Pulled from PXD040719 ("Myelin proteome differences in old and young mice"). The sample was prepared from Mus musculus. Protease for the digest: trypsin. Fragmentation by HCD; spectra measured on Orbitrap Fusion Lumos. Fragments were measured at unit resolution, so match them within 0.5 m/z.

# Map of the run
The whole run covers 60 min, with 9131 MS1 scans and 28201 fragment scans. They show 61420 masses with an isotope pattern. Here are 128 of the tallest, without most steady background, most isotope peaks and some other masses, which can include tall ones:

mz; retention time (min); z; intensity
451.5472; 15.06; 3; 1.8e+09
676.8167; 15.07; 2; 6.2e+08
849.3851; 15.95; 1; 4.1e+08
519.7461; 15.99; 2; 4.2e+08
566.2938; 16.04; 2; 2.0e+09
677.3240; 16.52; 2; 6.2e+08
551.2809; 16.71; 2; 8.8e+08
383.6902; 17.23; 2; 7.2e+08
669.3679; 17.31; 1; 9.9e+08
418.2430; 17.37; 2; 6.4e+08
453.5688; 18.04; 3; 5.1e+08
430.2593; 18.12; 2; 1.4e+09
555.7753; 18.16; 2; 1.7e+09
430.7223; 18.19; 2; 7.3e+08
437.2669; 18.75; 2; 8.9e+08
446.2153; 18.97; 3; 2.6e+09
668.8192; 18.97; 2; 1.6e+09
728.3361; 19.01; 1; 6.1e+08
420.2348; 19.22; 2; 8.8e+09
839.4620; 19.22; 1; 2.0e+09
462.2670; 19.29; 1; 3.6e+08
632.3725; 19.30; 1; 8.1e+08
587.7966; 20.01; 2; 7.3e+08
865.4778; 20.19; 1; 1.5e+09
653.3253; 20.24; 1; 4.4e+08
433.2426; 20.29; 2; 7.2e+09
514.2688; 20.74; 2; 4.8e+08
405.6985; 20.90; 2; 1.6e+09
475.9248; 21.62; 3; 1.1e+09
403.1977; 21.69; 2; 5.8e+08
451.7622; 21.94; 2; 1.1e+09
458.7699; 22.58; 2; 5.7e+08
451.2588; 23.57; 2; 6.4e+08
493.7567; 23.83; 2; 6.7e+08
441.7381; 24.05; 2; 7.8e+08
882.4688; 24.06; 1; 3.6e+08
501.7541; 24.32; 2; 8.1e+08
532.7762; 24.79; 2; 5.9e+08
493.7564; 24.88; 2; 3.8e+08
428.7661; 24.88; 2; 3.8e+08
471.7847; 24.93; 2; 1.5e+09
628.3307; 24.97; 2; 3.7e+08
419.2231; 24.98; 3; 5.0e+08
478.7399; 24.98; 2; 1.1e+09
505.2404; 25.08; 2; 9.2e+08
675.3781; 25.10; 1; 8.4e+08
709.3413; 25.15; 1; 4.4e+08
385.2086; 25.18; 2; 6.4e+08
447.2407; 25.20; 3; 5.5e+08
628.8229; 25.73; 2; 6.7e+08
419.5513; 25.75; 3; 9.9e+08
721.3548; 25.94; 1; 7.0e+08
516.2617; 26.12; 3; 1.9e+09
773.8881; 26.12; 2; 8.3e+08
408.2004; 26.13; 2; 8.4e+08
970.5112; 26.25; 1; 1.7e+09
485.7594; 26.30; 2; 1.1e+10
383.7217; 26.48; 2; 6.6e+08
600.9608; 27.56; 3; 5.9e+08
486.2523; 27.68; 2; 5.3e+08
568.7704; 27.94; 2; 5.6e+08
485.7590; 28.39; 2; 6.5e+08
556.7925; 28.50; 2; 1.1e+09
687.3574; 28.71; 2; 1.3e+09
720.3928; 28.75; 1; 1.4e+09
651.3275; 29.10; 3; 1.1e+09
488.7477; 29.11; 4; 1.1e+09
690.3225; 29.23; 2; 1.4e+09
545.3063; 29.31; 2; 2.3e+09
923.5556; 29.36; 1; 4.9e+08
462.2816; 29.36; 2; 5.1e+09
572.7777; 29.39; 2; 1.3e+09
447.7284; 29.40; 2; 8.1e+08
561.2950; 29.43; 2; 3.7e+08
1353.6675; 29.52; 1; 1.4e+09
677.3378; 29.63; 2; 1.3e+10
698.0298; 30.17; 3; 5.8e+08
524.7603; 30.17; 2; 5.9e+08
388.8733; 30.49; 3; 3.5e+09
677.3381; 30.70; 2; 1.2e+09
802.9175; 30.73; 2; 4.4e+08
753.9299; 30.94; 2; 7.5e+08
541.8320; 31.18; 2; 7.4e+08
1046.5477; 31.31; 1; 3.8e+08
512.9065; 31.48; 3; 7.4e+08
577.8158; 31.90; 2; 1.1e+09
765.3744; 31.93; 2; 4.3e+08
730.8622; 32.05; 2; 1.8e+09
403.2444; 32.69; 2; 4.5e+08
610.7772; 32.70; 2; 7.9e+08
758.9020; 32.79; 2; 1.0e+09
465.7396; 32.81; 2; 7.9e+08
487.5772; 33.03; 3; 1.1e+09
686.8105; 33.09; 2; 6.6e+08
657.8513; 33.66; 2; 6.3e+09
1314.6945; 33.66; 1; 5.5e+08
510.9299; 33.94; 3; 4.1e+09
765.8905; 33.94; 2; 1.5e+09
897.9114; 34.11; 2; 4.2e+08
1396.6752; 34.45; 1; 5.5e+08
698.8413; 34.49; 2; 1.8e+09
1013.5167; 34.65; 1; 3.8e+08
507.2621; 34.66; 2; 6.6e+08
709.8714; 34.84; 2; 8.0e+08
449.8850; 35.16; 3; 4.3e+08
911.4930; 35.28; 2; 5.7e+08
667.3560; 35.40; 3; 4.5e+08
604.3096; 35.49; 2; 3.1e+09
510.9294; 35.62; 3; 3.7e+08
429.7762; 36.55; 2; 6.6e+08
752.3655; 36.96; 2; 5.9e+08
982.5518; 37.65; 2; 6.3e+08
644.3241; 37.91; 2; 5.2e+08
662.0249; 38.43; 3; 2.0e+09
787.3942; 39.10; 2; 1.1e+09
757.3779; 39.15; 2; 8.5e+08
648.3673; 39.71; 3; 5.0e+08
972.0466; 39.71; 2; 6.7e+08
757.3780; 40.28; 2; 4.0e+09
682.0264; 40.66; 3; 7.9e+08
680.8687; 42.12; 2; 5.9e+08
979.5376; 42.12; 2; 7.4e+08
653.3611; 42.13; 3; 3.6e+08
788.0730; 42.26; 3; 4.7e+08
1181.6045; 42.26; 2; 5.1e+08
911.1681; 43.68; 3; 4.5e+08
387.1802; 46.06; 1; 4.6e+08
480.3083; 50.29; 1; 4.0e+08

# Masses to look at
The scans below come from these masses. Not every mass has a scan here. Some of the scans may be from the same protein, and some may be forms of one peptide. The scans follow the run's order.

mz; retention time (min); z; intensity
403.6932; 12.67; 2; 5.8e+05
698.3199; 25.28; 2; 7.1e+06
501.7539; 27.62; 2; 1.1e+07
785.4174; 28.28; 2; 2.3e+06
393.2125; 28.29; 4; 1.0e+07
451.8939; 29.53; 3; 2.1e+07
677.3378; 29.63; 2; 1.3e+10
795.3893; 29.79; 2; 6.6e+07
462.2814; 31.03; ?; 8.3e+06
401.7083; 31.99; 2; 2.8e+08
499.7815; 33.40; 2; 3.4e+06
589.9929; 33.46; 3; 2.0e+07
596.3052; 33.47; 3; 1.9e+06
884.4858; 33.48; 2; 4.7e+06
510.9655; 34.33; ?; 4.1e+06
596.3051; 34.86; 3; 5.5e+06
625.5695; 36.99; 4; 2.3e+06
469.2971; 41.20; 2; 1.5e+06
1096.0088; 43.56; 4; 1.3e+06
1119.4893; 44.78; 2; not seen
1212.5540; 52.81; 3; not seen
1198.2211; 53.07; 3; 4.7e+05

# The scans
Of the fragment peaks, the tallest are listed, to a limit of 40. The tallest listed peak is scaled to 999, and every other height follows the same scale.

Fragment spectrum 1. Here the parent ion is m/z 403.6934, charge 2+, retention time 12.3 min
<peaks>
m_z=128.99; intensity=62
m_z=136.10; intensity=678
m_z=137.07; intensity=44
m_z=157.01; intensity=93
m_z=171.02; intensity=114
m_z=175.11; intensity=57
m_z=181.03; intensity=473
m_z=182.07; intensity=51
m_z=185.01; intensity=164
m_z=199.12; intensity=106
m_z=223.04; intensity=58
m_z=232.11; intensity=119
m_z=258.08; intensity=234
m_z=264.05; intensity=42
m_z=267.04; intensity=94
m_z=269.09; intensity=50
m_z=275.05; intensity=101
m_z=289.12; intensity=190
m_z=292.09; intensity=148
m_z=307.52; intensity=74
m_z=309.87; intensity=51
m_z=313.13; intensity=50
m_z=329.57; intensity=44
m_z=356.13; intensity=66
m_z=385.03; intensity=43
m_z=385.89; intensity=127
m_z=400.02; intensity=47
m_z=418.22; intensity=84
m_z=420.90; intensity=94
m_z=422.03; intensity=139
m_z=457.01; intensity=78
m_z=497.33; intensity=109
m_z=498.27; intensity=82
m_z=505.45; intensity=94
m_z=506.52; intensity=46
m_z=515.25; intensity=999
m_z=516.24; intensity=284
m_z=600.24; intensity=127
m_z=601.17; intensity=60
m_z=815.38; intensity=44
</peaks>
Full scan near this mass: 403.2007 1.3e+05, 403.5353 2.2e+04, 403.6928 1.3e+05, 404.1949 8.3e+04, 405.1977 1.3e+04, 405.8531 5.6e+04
Marked peaks:
| m/z | ion |
|---|---|
| 175.11 | y1 |
| 232.11 | y2 |
| 289.12 | y3 |
| 418.22 | y4 |
| 515.25 | y5 |
| 258.08 | y5++ |
| 292.09 | b2 |
| 157.01 | y1-H2O |
| 313.13 | y6-H2O++ |
| 275.05 | b2-NH3 |
| 264.05 | a2 |
| 516.24 | y5 13C |
Peptide: YQPEGGR
P(correct): 99%
Protein: Myelin protein P0 (Mpz, A0A5F8MPM4)

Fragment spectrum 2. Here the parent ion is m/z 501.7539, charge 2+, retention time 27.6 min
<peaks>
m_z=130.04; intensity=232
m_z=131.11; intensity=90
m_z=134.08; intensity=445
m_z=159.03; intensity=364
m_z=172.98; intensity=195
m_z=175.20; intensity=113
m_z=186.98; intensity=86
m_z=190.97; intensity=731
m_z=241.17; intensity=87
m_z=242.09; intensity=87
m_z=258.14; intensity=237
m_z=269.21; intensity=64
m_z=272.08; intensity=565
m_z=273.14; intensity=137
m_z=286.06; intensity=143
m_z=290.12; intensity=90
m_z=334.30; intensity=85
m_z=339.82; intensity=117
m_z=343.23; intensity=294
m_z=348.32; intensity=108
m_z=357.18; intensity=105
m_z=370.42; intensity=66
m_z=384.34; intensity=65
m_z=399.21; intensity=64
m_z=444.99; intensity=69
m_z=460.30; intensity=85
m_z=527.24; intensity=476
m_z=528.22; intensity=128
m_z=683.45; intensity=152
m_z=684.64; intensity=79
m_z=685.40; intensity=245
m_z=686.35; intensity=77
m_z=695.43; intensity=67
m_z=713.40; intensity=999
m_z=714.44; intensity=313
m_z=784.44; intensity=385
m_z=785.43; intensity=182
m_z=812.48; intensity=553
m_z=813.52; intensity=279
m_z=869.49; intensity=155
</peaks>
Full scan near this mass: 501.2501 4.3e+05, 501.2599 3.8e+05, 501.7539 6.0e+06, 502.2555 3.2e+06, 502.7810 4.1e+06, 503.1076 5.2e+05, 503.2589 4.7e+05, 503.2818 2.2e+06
Marked peaks:
| m/z | ion |
|---|---|
| 134.08 | y1 |
| 190.97 | y2 |
| 290.12 | y3 |
| 286.06 | b2 |
| 399.21 | b3 |
| 527.24 | b4 |
| 713.40 | b5 |
| 357.18 | b5++ |
| 812.48 | b6 |
| 869.49 | b7 |
| 269.21 | b2-NH3 |
| 695.43 | b5-H2O |
| 258.14 | a2 |
| 685.40 | a5 |
| 159.03 | immonium W |
| 528.22 | b4 13C |
| 714.44 | b5 13C |
| 813.52 | b6 13C |
Peptide: ERIQWVGD
P(correct): 99%
Protein: Myelin protein P0 (Mpz, A0A5F8MPM4)

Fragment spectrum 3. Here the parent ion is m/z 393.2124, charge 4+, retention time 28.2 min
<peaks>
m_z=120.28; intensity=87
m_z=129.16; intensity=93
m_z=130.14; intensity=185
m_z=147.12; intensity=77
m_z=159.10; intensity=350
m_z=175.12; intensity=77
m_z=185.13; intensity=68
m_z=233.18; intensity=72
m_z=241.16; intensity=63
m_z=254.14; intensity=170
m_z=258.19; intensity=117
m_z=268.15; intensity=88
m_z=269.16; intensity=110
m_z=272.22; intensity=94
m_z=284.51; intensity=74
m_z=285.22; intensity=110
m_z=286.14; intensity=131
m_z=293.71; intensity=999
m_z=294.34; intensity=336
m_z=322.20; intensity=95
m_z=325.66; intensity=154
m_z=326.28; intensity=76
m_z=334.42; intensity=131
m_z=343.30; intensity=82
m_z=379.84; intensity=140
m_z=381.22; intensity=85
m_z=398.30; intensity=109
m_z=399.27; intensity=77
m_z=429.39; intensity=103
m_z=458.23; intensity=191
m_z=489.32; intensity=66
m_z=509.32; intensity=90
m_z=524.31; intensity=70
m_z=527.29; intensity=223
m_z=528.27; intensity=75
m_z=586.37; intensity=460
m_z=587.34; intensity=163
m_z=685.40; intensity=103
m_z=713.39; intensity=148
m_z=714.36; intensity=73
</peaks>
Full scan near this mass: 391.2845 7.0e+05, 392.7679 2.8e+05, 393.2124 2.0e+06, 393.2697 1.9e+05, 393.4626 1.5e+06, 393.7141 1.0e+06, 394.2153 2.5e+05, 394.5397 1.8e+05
Against scan 2, this peptide measures about 567.33 Da heavier. Shared peaks include that scan's b2, b4 and b5.
Marked peaks:
| m/z | ion |
|---|---|
| 147.12 | y1 |
| 489.32 | y3 |
| 586.37 | y4 |
| 293.71 | y4++ |
| 379.84 | y6++ |
| 429.39 | y7++ |
| 286.14 | b2 |
| 527.29 | b4 |
| 713.39 | b5 |
| 129.16 | y1-H2O |
| 130.14 | y1-NH3 |
| 268.15 | b2-H2O |
| 269.16 | b2-NH3 |
| 381.22 | b3-H2O |
| 509.32 | b4-H2O |
| 258.19 | a2 |
| 685.40 | a5 |
| 159.10 | immonium W |
| 528.27 | b4 13C |
| 587.34 | y4 13C |
| 714.36 | b5 13C |
Peptide: ERIQWVGDPRWK
P(correct): 99%
Protein: Myelin protein P0 (Mpz, A0A5F8MPM4)

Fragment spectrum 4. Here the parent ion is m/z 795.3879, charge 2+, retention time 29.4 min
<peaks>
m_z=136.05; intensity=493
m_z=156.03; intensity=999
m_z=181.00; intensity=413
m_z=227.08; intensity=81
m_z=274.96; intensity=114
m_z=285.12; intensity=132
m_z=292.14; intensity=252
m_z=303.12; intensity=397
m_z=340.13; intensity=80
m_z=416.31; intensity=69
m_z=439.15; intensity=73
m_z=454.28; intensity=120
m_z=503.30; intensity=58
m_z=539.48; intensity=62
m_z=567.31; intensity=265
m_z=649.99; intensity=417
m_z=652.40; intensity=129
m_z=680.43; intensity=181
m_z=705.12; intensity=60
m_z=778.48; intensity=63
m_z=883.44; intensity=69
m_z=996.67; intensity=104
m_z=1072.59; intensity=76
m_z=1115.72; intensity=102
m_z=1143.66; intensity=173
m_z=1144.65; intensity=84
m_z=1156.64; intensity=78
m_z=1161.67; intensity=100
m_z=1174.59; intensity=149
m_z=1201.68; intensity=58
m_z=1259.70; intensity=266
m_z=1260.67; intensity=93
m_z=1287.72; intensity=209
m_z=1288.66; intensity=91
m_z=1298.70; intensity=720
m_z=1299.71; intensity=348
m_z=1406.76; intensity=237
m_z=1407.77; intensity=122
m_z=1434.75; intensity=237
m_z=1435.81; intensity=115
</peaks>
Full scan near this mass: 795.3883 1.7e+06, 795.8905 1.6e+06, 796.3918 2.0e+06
Relative to scan 1, the neutral mass is about 783.39 Da heavier. Shared peaks include that scan's b2. Moved by the same mass, divided by the ion's charge: scan 1's y3 to 1072.59 (y10 here), y4 to 1201.68 (y11 here), y5 to 1298.70 (y12 here), y5++ to 649.99 (y12++ here).
Marked peaks:
| m/z | ion |
|---|---|
| 156.03 | y1 |
| 303.12 | y2 |
| 416.31 | y3 |
| 503.30 | y4 |
| 1072.59 | y10 |
| 1201.68 | y11 |
| 1298.70 | y12 |
| 649.99 | y12++ |
| 292.14 | b2 |
| 1174.59 | b11 |
| 1287.72 | b12 |
| 1434.75 | b13 |
| 285.12 | y2-H2O |
| 705.12 | y13-H2O++ |
| 1156.64 | b11-H2O |
| 1259.70 | a12 |
| 1406.76 | a13 |
| 1288.66 | b12 13C |
| 1299.71 | y12 13C |
| 1435.81 | b13 13C |
Peptide: YQPEGGRDAISIFH
P(correct): 99%
Protein: Myelin protein P0 (Mpz, A0A5F8MPM4)

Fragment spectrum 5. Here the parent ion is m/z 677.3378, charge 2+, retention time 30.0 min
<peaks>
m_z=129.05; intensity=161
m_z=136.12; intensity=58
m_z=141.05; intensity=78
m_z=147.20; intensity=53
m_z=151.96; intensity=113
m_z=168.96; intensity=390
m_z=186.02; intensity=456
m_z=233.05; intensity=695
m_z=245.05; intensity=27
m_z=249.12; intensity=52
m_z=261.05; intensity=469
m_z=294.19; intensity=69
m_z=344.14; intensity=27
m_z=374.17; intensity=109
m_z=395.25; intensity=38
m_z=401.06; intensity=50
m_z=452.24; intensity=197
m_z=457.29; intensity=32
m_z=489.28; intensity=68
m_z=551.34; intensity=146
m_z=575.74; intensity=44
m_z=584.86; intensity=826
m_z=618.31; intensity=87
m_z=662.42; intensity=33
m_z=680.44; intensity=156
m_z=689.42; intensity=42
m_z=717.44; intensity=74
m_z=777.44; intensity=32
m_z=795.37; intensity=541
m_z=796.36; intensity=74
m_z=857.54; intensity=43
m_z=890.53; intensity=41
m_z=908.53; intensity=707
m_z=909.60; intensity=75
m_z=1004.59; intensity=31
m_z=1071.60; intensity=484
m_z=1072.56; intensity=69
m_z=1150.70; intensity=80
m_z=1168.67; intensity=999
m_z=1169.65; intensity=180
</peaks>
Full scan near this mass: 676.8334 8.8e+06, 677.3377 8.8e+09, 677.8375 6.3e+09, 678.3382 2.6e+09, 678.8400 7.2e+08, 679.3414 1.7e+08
Marked peaks:
| m/z | ion |
|---|---|
| 147.20 | y1 |
| 294.19 | y2 |
| 395.25 | y3 |
| 452.24 | y4 |
| 551.34 | y5 |
| 680.44 | y6 |
| 795.37 | y7 |
| 908.53 | y8 |
| 1071.60 | y9 |
| 1168.67 | y10 |
| 584.86 | y10++ |
| 186.02 | b2 |
| 129.05 | y1-H2O |
| 662.42 | y6-H2O |
| 777.44 | y7-H2O |
| 890.53 | y8-H2O |
| 1150.70 | y10-H2O |
| 136.12 | immonium Y |
| 796.36 | y7 13C |
| 909.60 | y8 13C |
| 1072.56 | y9 13C |
| 1169.65 | y10 13C |
Peptide: GQPYIDEVGTFK
P(correct): 99%
Protein: Myelin protein P0 (Mpz, A0A5F8MPM4)

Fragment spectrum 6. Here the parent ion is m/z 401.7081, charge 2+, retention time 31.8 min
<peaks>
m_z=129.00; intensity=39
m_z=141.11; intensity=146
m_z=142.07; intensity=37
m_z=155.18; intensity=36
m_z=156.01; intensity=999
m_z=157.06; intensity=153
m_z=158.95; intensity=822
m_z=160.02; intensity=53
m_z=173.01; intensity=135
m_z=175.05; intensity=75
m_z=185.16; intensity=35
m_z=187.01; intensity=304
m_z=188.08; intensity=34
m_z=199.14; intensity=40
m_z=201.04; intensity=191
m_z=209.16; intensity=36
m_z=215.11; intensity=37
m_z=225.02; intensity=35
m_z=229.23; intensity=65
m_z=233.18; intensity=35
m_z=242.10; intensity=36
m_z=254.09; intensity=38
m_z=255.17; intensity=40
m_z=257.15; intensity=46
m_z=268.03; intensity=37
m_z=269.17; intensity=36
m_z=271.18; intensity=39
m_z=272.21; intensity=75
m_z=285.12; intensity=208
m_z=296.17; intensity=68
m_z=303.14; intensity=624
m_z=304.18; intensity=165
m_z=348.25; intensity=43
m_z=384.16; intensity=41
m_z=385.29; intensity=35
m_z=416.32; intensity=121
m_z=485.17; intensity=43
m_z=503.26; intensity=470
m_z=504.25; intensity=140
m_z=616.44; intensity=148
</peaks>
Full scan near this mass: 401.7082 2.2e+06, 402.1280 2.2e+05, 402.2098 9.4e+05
Relative to scan 4, this peptide measures about 787.36 Da lighter. Recurring here: scan 4's y1, y2, y3 and y4.
Marked peaks:
| m/z | ion |
|---|---|
| 156.01 | y1 |
| 303.14 | y2 |
| 416.32 | y3 |
| 503.26 | y4 |
| 616.44 | y5 |
| 187.01 | b2 |
| 285.12 | y2-H2O |
| 485.17 | y4-H2O |
| 158.95 | a2 |
| 272.21 | a3 |
| 504.25 | y4 13C |
Peptide: DAISIFH
P(correct): 95%
Protein: Myelin protein P0 (Mpz, A0A5F8MPM4)

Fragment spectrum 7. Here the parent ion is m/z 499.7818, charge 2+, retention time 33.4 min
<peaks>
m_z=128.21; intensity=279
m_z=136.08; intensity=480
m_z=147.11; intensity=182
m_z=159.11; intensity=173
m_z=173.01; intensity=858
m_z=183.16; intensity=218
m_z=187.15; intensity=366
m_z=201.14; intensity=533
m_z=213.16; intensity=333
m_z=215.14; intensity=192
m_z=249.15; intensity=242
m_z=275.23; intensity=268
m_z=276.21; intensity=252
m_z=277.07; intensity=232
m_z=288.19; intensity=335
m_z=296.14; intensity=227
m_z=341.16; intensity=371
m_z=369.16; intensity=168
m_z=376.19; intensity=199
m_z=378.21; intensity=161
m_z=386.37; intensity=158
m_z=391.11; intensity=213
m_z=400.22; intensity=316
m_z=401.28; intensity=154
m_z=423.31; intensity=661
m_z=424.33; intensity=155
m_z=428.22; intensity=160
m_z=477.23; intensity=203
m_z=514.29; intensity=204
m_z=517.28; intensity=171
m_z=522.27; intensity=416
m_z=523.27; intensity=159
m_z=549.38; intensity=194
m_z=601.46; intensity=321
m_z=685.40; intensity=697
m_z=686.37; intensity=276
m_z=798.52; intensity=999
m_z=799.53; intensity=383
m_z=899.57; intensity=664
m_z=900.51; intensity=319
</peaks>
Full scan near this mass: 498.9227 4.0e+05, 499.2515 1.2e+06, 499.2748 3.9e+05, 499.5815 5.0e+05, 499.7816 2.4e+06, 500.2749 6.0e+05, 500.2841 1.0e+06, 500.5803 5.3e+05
Marked peaks:
| m/z | ion |
|---|---|
| 147.11 | y1 |
| 276.21 | y2 |
| 423.31 | y3 |
| 522.27 | y4 |
| 685.40 | y5 |
| 798.52 | y6 |
| 400.22 | y6++ |
| 899.57 | y7 |
| 201.14 | b2 |
| 477.23 | b4 |
| 183.16 | b2-H2O |
| 136.08 | immonium Y |
| 424.33 | y3 13C |
| 523.27 | y4 13C |
| 686.37 | y5 13C |
| 799.53 | y6 13C |
| 900.51 | y7 13C |
Peptide: VTLYVFEK
P(correct): 99%
Protein: Myelin protein P0 (Mpz, A0A5F8MPM4)

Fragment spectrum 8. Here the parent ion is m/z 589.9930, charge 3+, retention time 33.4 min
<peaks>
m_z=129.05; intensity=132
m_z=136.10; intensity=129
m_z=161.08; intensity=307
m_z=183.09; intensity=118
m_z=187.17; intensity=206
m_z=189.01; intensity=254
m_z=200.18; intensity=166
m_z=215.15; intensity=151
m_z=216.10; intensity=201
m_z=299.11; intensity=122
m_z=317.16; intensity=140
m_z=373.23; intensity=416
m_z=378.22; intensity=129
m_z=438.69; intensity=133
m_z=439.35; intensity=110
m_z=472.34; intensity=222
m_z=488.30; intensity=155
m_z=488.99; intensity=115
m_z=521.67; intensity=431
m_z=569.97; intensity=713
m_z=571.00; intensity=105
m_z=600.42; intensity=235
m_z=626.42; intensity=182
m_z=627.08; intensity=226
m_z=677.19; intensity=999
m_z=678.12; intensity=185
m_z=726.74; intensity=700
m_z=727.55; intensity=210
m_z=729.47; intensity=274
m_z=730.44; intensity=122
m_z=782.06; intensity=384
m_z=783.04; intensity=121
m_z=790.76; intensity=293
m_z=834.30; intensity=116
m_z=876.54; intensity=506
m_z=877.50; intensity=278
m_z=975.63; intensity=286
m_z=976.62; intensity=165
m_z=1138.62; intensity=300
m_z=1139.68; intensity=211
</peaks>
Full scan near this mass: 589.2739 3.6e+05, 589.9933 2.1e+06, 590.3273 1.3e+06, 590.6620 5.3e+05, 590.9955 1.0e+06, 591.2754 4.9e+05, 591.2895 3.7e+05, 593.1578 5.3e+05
Marked peaks:
| m/z | ion |
|---|---|
| 373.23 | y3 |
| 187.17 | y3++ |
| 472.34 | y4 |
| 600.42 | y5 |
| 729.47 | y6 |
| 876.54 | y7 |
| 438.69 | y7++ |
| 975.63 | y8 |
| 488.30 | y8++ |
| 1138.62 | y9 |
| 569.97 | y9++ |
| 626.42 | y10++ |
| 677.19 | y11++ |
| 726.74 | y12++ |
| 790.76 | y13++ |
| 834.30 | y14++ |
| 189.01 | b2 |
| 317.16 | b3 |
| 299.11 | b3-H2O |
| 161.08 | a2 |
| 136.10 | immonium Y |
| 730.44 | y6 13C |
| 877.50 | y7 13C |
| 976.62 | y8 13C |
| 1139.68 | y9 13C |
Peptide: TSQVTLYVFEKVPTR
P(correct): 99%
Protein: Myelin protein P0 (Mpz, A0A5F8MPM4)

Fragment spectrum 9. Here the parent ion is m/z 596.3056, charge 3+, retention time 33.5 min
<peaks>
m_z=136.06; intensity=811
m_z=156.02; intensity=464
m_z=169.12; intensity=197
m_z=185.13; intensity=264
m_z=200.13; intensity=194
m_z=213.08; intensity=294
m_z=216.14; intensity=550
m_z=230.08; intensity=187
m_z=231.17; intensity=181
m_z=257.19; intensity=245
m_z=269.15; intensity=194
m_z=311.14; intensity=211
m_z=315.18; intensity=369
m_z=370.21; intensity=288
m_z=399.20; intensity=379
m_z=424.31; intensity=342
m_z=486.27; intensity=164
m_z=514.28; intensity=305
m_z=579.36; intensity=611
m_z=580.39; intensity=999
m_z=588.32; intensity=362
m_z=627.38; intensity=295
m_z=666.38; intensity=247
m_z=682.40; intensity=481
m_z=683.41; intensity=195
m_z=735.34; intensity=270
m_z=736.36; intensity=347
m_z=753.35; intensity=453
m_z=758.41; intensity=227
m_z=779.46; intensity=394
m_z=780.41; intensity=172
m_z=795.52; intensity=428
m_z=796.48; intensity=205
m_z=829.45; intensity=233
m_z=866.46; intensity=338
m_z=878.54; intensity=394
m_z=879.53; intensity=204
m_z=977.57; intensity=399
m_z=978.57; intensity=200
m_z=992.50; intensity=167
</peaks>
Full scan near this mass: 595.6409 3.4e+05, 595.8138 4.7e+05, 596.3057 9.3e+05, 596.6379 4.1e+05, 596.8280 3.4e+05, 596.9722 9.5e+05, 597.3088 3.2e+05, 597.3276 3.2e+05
Marked peaks:
| m/z | ion |
|---|---|
| 399.20 | y3 |
| 200.13 | y3++ |
| 514.28 | y4 |
| 627.38 | y5 |
| 758.41 | y6 |
| 829.45 | y7 |
| 992.50 | y8 |
| 257.19 | b2 |
| 486.27 | b4 |
| 682.40 | b6 |
| 795.52 | b7 |
| 136.06 | immonium Y |
| 683.41 | b6 13C |
| 796.48 | b7 13C |
Peptide: [Carbamyl]-GRQTPVLYAMLDHSR
P(correct): 70%
Protein: Myelin protein P0 (Mpz, A0A5F8MPM4), if the peptide is right

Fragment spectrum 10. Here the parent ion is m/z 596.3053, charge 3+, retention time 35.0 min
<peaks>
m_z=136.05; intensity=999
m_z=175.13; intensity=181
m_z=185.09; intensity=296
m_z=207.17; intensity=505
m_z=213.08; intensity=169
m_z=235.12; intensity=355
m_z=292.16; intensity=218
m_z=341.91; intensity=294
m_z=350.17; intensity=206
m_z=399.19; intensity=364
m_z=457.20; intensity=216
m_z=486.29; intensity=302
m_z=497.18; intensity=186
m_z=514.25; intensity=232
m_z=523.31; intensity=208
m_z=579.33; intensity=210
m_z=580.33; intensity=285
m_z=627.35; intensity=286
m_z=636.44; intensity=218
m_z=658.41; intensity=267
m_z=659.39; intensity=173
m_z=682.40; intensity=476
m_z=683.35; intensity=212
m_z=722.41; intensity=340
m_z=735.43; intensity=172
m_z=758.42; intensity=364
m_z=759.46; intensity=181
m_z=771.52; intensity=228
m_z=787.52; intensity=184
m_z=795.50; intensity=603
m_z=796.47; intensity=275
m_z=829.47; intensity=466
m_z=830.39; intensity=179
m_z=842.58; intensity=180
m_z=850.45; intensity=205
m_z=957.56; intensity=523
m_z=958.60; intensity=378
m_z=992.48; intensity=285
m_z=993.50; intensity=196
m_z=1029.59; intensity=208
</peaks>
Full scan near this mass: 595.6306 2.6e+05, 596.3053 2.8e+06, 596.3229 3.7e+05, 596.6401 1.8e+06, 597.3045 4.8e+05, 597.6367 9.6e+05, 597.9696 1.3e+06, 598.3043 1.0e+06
Marked peaks:
| m/z | ion |
|---|---|
| 175.13 | y1 |
| 399.19 | y3 |
| 514.25 | y4 |
| 627.35 | y5 |
| 758.42 | y6 |
| 829.47 | y7 |
| 992.48 | y8 |
| 486.29 | b4 |
| 292.16 | b5++ |
| 682.40 | b6 |
| 341.91 | b6++ |
| 795.50 | b7 |
| 1029.59 | b9 |
| 497.18 | y8++ or y4-NH3 |
| 136.05 | immonium Y |
| 683.35 | b6 13C |
| 759.46 | y6 13C |
| 796.47 | b7 13C |
| 830.39 | y7 13C |
| 993.50 | y8 13C |
Peptide: [Carbamyl]-GRQTPVLYAMLDHSR
P(correct): 50%
Protein: Myelin protein P0 (Mpz, A0A5F8MPM4), if the peptide is right

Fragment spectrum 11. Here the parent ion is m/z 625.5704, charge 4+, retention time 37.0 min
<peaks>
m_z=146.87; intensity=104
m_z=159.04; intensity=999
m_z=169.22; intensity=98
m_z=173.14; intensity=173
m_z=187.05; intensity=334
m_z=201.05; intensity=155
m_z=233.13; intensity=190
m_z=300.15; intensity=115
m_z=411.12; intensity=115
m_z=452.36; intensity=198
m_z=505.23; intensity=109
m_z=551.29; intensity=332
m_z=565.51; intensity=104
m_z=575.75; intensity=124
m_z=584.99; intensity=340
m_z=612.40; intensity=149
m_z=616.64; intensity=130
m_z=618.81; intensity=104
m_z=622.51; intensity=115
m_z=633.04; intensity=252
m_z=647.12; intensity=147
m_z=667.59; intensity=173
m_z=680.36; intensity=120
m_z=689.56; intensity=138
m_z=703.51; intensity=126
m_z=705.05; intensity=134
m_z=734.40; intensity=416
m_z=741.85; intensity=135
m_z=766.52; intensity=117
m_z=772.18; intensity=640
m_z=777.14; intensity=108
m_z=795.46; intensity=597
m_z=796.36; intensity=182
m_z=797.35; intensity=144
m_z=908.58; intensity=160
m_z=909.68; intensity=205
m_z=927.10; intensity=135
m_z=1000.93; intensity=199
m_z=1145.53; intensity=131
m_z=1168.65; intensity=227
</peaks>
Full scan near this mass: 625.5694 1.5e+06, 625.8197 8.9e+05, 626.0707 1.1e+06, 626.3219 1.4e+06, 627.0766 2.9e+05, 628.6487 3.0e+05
Against scan 5, this peptide measures about 1145.59 Da heavier. Shared peaks include scan 5's y4, y5, y6, y7, y8, y10 and y10++.
Marked peaks:
| m/z | ion |
|---|---|
| 452.36 | y4 |
| 551.29 | y5 |
| 680.36 | y6 |
| 795.46 | y7 |
| 908.58 | y8 |
| 1168.65 | y10 |
| 584.99 | y10++ |
| 741.85 | y13++ |
| 777.14 | y14++ |
| 927.10 | y16++ |
| 1000.93 | y17++ |
| 667.59 | y17+++ |
| 734.40 | y19+++ |
| 772.18 | y20+++ |
| 187.05 | b2 |
| 300.15 | b3 |
| 169.22 | b2-H2O |
| 766.52 | b7-H2O |
| 159.04 | a2 |
Peptide: DAISIFHYAKGQPYIDEVGTFK
P(correct): 99%
Protein: Myelin protein P0 (Mpz, A0A5F8MPM4)

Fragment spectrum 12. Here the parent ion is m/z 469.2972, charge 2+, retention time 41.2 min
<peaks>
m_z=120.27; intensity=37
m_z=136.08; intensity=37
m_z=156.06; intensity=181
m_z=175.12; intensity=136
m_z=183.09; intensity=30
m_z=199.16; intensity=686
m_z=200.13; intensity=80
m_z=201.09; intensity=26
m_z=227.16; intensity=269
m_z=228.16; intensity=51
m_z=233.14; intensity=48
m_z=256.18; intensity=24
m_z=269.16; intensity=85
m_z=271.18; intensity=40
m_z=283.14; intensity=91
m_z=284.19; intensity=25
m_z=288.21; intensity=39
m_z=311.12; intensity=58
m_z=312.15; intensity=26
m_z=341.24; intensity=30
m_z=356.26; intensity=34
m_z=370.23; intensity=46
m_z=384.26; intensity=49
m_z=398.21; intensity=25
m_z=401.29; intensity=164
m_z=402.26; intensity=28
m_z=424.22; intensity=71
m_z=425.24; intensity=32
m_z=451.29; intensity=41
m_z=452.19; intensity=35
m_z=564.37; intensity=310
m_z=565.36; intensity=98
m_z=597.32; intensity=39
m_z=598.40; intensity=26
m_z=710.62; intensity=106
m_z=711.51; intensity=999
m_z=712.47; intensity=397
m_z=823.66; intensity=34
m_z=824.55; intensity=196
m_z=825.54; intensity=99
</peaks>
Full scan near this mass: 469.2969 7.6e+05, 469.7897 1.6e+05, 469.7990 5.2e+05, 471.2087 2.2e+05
Marked peaks:
| m/z | ion |
|---|---|
| 175.12 | y1 |
| 288.21 | y2 |
| 401.29 | y3 |
| 564.37 | y4 |
| 283.14 | y4++ |
| 711.51 | y5 |
| 824.55 | y6 |
| 227.16 | b2 |
| 271.18 | y2-NH3 |
| 384.26 | y3-NH3 |
| 199.16 | a2 |
| 136.08 | immonium Y |
| 402.26 | y3 13C |
| 565.36 | y4 13C |
| 712.47 | y5 13C |
| 825.54 | y6 13C |
Peptide: LLFYLIR
P(correct): 98%
Protein: Myelin protein P0 (Mpz, A0A5F8MPM4) (or a close relative)

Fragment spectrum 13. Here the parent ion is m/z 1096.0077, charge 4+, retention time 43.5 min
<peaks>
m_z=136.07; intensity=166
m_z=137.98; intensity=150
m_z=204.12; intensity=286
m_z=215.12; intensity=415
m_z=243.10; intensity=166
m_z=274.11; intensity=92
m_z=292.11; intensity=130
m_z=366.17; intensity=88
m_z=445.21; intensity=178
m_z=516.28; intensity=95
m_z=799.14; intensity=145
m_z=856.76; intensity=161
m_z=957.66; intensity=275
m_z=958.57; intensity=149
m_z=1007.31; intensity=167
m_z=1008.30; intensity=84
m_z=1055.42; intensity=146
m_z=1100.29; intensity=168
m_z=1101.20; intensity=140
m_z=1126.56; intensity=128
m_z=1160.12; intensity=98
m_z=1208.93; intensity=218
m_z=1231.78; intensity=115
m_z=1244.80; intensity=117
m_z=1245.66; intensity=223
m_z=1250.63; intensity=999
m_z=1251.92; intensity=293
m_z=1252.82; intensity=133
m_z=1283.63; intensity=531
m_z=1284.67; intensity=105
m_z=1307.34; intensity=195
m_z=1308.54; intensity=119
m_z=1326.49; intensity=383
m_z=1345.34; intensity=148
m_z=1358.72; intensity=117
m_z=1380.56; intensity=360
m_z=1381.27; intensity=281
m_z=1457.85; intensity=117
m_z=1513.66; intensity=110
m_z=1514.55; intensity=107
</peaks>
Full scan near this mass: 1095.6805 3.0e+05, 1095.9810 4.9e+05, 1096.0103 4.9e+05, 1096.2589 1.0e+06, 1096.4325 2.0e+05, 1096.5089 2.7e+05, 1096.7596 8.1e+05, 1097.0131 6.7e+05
Marked peaks:
| m/z | ion |
|---|---|
| 799.14 | y13++ |
| 856.76 | y14++ |
| 957.66 | y16++ |
| 1007.31 | y17++ |
| 1100.29 | y18++ |
| 1251.92 | y21++ |
| 1513.66 | y25++ |
| 1126.56 | y28+++ |
| 243.10 | b2 |
| 445.21 | b4-H2O |
| 516.28 | b5-H2O |
| 215.12 | a2 |
| 1326.49 | b24-H2O++ or b24-NH3++ |
| 136.07 | immonium Y |
Peptide: EIYGAVGSQVTLHCSFWSSEWVSDDISFTWRYQPEGGR with an M+1 precursor
P(correct): 25%
Could also be: EIYGAVGSQVTLHCSFWSSEWVSDDISFTWRYQ[Deamidated]PEGGR, 25%
A deamidated peptide is hard to tell from a heavier isotope of the unmodified one.
Protein: Myelin protein P0 (Mpz, A0A5F8MPM4), if the peptide is right

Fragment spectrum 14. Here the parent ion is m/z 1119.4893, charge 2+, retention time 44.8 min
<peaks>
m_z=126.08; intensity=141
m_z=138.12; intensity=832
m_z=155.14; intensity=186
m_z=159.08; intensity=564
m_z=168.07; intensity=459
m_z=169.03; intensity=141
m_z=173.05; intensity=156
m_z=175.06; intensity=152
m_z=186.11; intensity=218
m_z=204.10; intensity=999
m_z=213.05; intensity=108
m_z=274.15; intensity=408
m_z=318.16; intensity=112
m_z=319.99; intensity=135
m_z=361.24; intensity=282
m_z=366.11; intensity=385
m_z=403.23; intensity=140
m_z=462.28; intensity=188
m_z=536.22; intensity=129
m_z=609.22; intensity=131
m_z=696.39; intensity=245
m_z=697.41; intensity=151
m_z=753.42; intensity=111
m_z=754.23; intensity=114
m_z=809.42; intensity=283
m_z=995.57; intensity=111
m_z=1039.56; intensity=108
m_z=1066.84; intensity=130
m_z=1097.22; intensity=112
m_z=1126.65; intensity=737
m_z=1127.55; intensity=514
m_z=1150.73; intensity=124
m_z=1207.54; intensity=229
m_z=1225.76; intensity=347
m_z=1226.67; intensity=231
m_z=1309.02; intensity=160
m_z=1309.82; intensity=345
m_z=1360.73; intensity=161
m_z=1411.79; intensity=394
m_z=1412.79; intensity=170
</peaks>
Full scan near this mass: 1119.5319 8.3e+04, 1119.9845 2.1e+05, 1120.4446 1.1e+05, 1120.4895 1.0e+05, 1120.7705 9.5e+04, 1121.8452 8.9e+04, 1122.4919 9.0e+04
Marked peaks:
| m/z | ion |
|---|---|
| 175.06 | y1 |
| 361.24 | y2 |
| 462.28 | y3 |
| 609.22 | y4 |
| 696.39 | y5 |
| 1039.56 | y8 |
| 1126.65 | y9 |
| 1225.76 | y10 |
| 1411.79 | y11 |
| 1207.54 | y10-H2O |
| 173.05 | b2-H2O |
| 319.99 | b3-H2O |
| 995.57 | b8-H2O |
| 809.42 | y6 or b7-H2O |
| 159.08 | immonium W |
| 1127.55 | y9 13C |
| 1226.67 | y10 13C |
| 1412.79 | y11 13C |
Peptide: CSFWSSEWVSDDISFTWR
P(correct): 90%
Protein: Myelin protein P0 (Mpz, A0A5F8MPM4)

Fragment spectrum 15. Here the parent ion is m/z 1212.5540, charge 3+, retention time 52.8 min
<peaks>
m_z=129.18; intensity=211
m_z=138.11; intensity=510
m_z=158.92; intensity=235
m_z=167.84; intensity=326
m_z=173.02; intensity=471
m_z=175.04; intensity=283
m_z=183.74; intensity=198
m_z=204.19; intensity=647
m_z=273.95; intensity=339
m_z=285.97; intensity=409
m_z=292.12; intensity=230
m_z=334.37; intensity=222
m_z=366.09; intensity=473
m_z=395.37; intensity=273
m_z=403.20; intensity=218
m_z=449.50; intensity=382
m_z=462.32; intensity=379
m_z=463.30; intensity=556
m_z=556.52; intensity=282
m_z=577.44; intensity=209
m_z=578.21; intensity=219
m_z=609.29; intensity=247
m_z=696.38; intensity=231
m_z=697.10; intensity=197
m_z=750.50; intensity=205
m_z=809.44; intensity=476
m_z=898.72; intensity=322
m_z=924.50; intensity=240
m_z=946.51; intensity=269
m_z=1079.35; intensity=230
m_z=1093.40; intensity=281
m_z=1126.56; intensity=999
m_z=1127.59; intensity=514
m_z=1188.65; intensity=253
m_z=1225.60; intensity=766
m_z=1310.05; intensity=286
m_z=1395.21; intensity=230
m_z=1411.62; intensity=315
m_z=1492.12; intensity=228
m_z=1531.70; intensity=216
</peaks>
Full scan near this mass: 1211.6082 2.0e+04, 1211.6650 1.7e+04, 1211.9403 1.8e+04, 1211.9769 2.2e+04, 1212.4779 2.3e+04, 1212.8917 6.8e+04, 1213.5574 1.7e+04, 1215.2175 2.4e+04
Marked peaks:
| m/z | ion |
|---|---|
| 175.04 | y1 |
| 462.32 | y3 |
| 609.29 | y4 |
| 696.38 | y5 |
| 809.44 | y6 |
| 924.50 | y7 |
| 1126.56 | y9 |
| 1225.60 | y10 |
| 1411.62 | y11 |
| 173.02 | b1 |
| 577.44 | b5 |
| 158.92 | immonium W |
| 1127.59 | y9 13C |
Peptide: [Carbamyl]-EIYGAVGSQVTLHCSFWSSEWVSDDISFTWR
P(correct): 40%
Protein: Myelin protein P0 (Mpz, A0A5F8MPM4), if the peptide is right

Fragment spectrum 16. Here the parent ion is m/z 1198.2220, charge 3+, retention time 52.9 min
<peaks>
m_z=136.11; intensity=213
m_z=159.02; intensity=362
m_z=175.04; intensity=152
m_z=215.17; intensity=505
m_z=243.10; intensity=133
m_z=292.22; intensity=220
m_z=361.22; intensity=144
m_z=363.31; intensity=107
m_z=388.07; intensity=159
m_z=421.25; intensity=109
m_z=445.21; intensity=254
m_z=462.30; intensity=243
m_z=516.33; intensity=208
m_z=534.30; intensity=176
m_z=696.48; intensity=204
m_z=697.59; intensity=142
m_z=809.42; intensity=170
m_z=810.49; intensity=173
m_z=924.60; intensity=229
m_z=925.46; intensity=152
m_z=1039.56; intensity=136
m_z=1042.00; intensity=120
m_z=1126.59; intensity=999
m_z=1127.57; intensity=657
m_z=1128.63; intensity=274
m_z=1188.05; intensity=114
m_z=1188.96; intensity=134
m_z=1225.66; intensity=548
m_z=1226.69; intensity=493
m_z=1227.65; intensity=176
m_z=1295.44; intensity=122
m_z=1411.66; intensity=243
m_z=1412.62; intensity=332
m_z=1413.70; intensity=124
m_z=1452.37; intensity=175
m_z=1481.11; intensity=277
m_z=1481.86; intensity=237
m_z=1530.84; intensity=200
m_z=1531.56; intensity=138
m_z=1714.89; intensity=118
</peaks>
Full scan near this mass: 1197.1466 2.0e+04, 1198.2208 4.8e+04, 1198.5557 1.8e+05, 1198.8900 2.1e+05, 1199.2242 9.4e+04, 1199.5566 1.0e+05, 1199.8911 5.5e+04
Relative to scan 14, this peptide measures about 1354.68 Da heavier. Shared peaks include that scan's y1, y2, y3, y5, y8, y9, y10 and y11.
Marked peaks:
| m/z | ion |
|---|---|
| 175.04 | y1 |
| 361.22 | y2 |
| 462.30 | y3 |
| 696.48 | y5 |
| 809.42 | y6 |
| 924.60 | y7 |
| 1039.56 | y8 |
| 1126.59 | y9 |
| 1225.66 | y10 |
| 1411.66 | y11 |
| 1714.89 | y14 |
| 1188.05 | y19++ |
| 1295.44 | y21++ |
| 1452.37 | y24++ |
| 1481.11 | y25++ |
| 243.10 | b2 |
| 534.30 | b5 |
| 516.33 | b5-H2O |
| 215.17 | a2 |
| 445.21 | b4-H2O or y3-NH3 |
| 136.11 | immonium Y |
| 159.02 | immonium W |
| 925.46 | y7 13C |
| 1127.57 | y9 13C |
| 1226.69 | y10 13C |
Peptide: EIYGAVGSQVTLHCSFWSSEWVSDDISFTWR
P(correct): 99%
Protein: Myelin protein P0 (Mpz, A0A5F8MPM4)

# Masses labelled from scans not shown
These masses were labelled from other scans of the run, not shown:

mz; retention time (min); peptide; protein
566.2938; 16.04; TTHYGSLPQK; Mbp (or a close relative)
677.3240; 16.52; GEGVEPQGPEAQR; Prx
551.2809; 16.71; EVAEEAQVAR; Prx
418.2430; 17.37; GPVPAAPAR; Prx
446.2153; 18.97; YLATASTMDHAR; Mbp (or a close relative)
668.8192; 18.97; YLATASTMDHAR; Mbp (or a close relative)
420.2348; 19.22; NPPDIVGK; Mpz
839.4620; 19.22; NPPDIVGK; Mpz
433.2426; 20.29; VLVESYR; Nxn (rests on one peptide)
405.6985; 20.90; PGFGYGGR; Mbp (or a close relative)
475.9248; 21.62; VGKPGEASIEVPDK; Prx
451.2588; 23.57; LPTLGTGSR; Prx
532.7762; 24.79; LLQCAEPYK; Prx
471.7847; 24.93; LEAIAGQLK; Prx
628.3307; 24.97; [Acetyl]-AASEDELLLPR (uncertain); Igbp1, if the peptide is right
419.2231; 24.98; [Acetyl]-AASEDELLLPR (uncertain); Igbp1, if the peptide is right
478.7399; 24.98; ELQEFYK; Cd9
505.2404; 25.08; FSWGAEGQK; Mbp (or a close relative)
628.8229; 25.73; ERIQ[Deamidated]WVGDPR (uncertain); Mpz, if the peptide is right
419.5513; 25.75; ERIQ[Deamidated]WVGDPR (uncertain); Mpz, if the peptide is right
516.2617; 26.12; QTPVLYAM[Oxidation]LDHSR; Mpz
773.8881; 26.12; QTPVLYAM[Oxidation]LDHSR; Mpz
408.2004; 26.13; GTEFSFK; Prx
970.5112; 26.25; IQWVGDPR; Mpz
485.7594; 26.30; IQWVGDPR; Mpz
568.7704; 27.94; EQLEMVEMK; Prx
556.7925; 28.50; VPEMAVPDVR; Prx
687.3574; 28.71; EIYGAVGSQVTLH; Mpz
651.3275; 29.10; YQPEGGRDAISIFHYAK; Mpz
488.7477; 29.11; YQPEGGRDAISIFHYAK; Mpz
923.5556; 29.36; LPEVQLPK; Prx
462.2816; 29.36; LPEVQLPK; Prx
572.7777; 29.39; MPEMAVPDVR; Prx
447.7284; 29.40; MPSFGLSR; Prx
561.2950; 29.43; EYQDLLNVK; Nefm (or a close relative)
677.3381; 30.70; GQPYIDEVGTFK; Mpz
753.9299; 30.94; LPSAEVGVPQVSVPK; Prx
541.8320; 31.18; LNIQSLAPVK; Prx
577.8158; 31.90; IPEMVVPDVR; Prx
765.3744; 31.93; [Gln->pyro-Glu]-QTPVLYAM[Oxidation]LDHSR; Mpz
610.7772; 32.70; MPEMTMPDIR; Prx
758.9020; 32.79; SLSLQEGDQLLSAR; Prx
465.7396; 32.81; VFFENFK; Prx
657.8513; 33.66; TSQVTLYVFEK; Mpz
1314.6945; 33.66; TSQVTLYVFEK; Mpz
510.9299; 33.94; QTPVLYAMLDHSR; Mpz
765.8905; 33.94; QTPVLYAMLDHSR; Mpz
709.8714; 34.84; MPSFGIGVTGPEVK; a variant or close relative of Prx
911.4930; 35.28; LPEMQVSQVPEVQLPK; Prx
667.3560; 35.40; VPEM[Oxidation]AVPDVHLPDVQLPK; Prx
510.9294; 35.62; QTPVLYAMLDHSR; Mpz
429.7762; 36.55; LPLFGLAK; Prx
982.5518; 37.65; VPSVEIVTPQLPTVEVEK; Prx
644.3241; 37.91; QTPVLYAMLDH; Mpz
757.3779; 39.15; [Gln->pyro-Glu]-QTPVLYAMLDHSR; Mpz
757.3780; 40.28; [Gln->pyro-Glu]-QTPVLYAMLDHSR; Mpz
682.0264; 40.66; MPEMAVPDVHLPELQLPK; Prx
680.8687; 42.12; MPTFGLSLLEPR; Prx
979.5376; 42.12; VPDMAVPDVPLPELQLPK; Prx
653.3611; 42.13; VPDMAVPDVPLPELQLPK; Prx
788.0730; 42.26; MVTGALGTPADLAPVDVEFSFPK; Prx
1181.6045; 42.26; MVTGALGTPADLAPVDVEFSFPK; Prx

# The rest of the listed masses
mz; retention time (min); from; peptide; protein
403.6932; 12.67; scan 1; YQPEGGR; Mpz
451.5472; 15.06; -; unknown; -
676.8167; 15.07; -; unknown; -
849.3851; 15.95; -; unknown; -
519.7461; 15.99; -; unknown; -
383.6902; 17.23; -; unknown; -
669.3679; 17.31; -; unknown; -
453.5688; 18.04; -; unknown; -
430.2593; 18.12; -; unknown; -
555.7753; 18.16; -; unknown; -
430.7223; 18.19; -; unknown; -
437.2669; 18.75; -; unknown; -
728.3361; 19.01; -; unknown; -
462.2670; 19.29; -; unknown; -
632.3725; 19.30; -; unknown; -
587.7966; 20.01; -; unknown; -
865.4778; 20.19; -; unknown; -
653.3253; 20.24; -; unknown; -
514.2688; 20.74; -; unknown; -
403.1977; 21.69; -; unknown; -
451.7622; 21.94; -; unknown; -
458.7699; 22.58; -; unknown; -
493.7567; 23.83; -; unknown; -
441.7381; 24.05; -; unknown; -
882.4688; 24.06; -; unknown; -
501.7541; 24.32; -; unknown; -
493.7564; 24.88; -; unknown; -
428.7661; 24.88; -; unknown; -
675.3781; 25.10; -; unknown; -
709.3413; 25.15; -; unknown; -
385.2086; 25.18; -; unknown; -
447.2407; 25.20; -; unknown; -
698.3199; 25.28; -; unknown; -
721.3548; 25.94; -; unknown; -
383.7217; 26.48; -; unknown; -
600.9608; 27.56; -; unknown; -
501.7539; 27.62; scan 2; ERIQWVGD; Mpz
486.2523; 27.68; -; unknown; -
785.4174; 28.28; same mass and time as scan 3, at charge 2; ERIQWVGDPRWK; Mpz
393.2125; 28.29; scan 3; ERIQWVGDPRWK; Mpz
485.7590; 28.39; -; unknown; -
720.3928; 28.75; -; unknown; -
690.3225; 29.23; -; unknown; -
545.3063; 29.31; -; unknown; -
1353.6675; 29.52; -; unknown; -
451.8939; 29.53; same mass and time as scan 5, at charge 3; GQPYIDEVGTFK; Mpz
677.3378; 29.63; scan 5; GQPYIDEVGTFK; Mpz
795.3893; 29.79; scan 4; YQPEGGRDAISIFH; Mpz
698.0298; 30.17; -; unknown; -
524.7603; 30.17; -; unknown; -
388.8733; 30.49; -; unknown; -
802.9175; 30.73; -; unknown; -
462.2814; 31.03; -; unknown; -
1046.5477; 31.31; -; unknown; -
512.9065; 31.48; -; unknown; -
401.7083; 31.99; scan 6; DAISIFH; Mpz
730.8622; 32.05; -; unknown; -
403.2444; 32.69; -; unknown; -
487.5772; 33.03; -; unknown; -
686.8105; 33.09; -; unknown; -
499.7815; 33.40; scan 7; VTLYVFEK; Mpz
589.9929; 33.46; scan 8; TSQVTLYVFEKVPTR; Mpz
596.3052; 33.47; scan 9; [Carbamyl]-GRQTPVLYAMLDHSR (uncertain); Mpz, if the peptide is right
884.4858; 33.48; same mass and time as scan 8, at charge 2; TSQVTLYVFEKVPTR; Mpz
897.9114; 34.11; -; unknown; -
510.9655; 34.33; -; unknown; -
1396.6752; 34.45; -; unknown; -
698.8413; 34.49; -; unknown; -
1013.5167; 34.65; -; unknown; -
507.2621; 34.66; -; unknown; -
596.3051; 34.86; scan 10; [Carbamyl]-GRQTPVLYAMLDHSR (only a guess); Mpz, if the peptide is right
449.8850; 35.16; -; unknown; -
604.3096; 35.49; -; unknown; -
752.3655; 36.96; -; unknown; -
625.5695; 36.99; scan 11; DAISIFHYAKGQPYIDEVGTFK; Mpz
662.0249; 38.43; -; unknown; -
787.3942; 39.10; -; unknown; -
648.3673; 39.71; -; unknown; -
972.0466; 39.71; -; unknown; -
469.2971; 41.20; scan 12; LLFYLIR; Mpz (or a close relative)
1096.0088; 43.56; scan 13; EIYGAVGSQVTLHCSFWSSEWVSDDISFTWRYQPEGGR with an M+1 precursor (only a guess); Mpz, if the peptide is right
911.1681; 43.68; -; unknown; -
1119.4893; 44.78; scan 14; CSFWSSEWVSDDISFTWR; Mpz
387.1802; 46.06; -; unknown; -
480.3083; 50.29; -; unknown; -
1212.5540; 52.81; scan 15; [Carbamyl]-EIYGAVGSQVTLHCSFWSSEWVSDDISFTWR (only a guess); Mpz, if the peptide is right
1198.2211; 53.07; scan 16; EIYGAVGSQVTLHCSFWSSEWVSDDISFTWR; Mpz

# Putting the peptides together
- Scans 1, 2, 3, 4, 5, 6, 7, 8, 11, 12, 14 and 16: 12 peptides of Myelin protein P0 (Mpz, A0A5F8MPM4). These scans cover residues 37-108, 139-153 and 174-180 of its 312 residues. 1 of the peptides could also come from a close relative. Scans 9, 10, 13 and 15 may belong here too.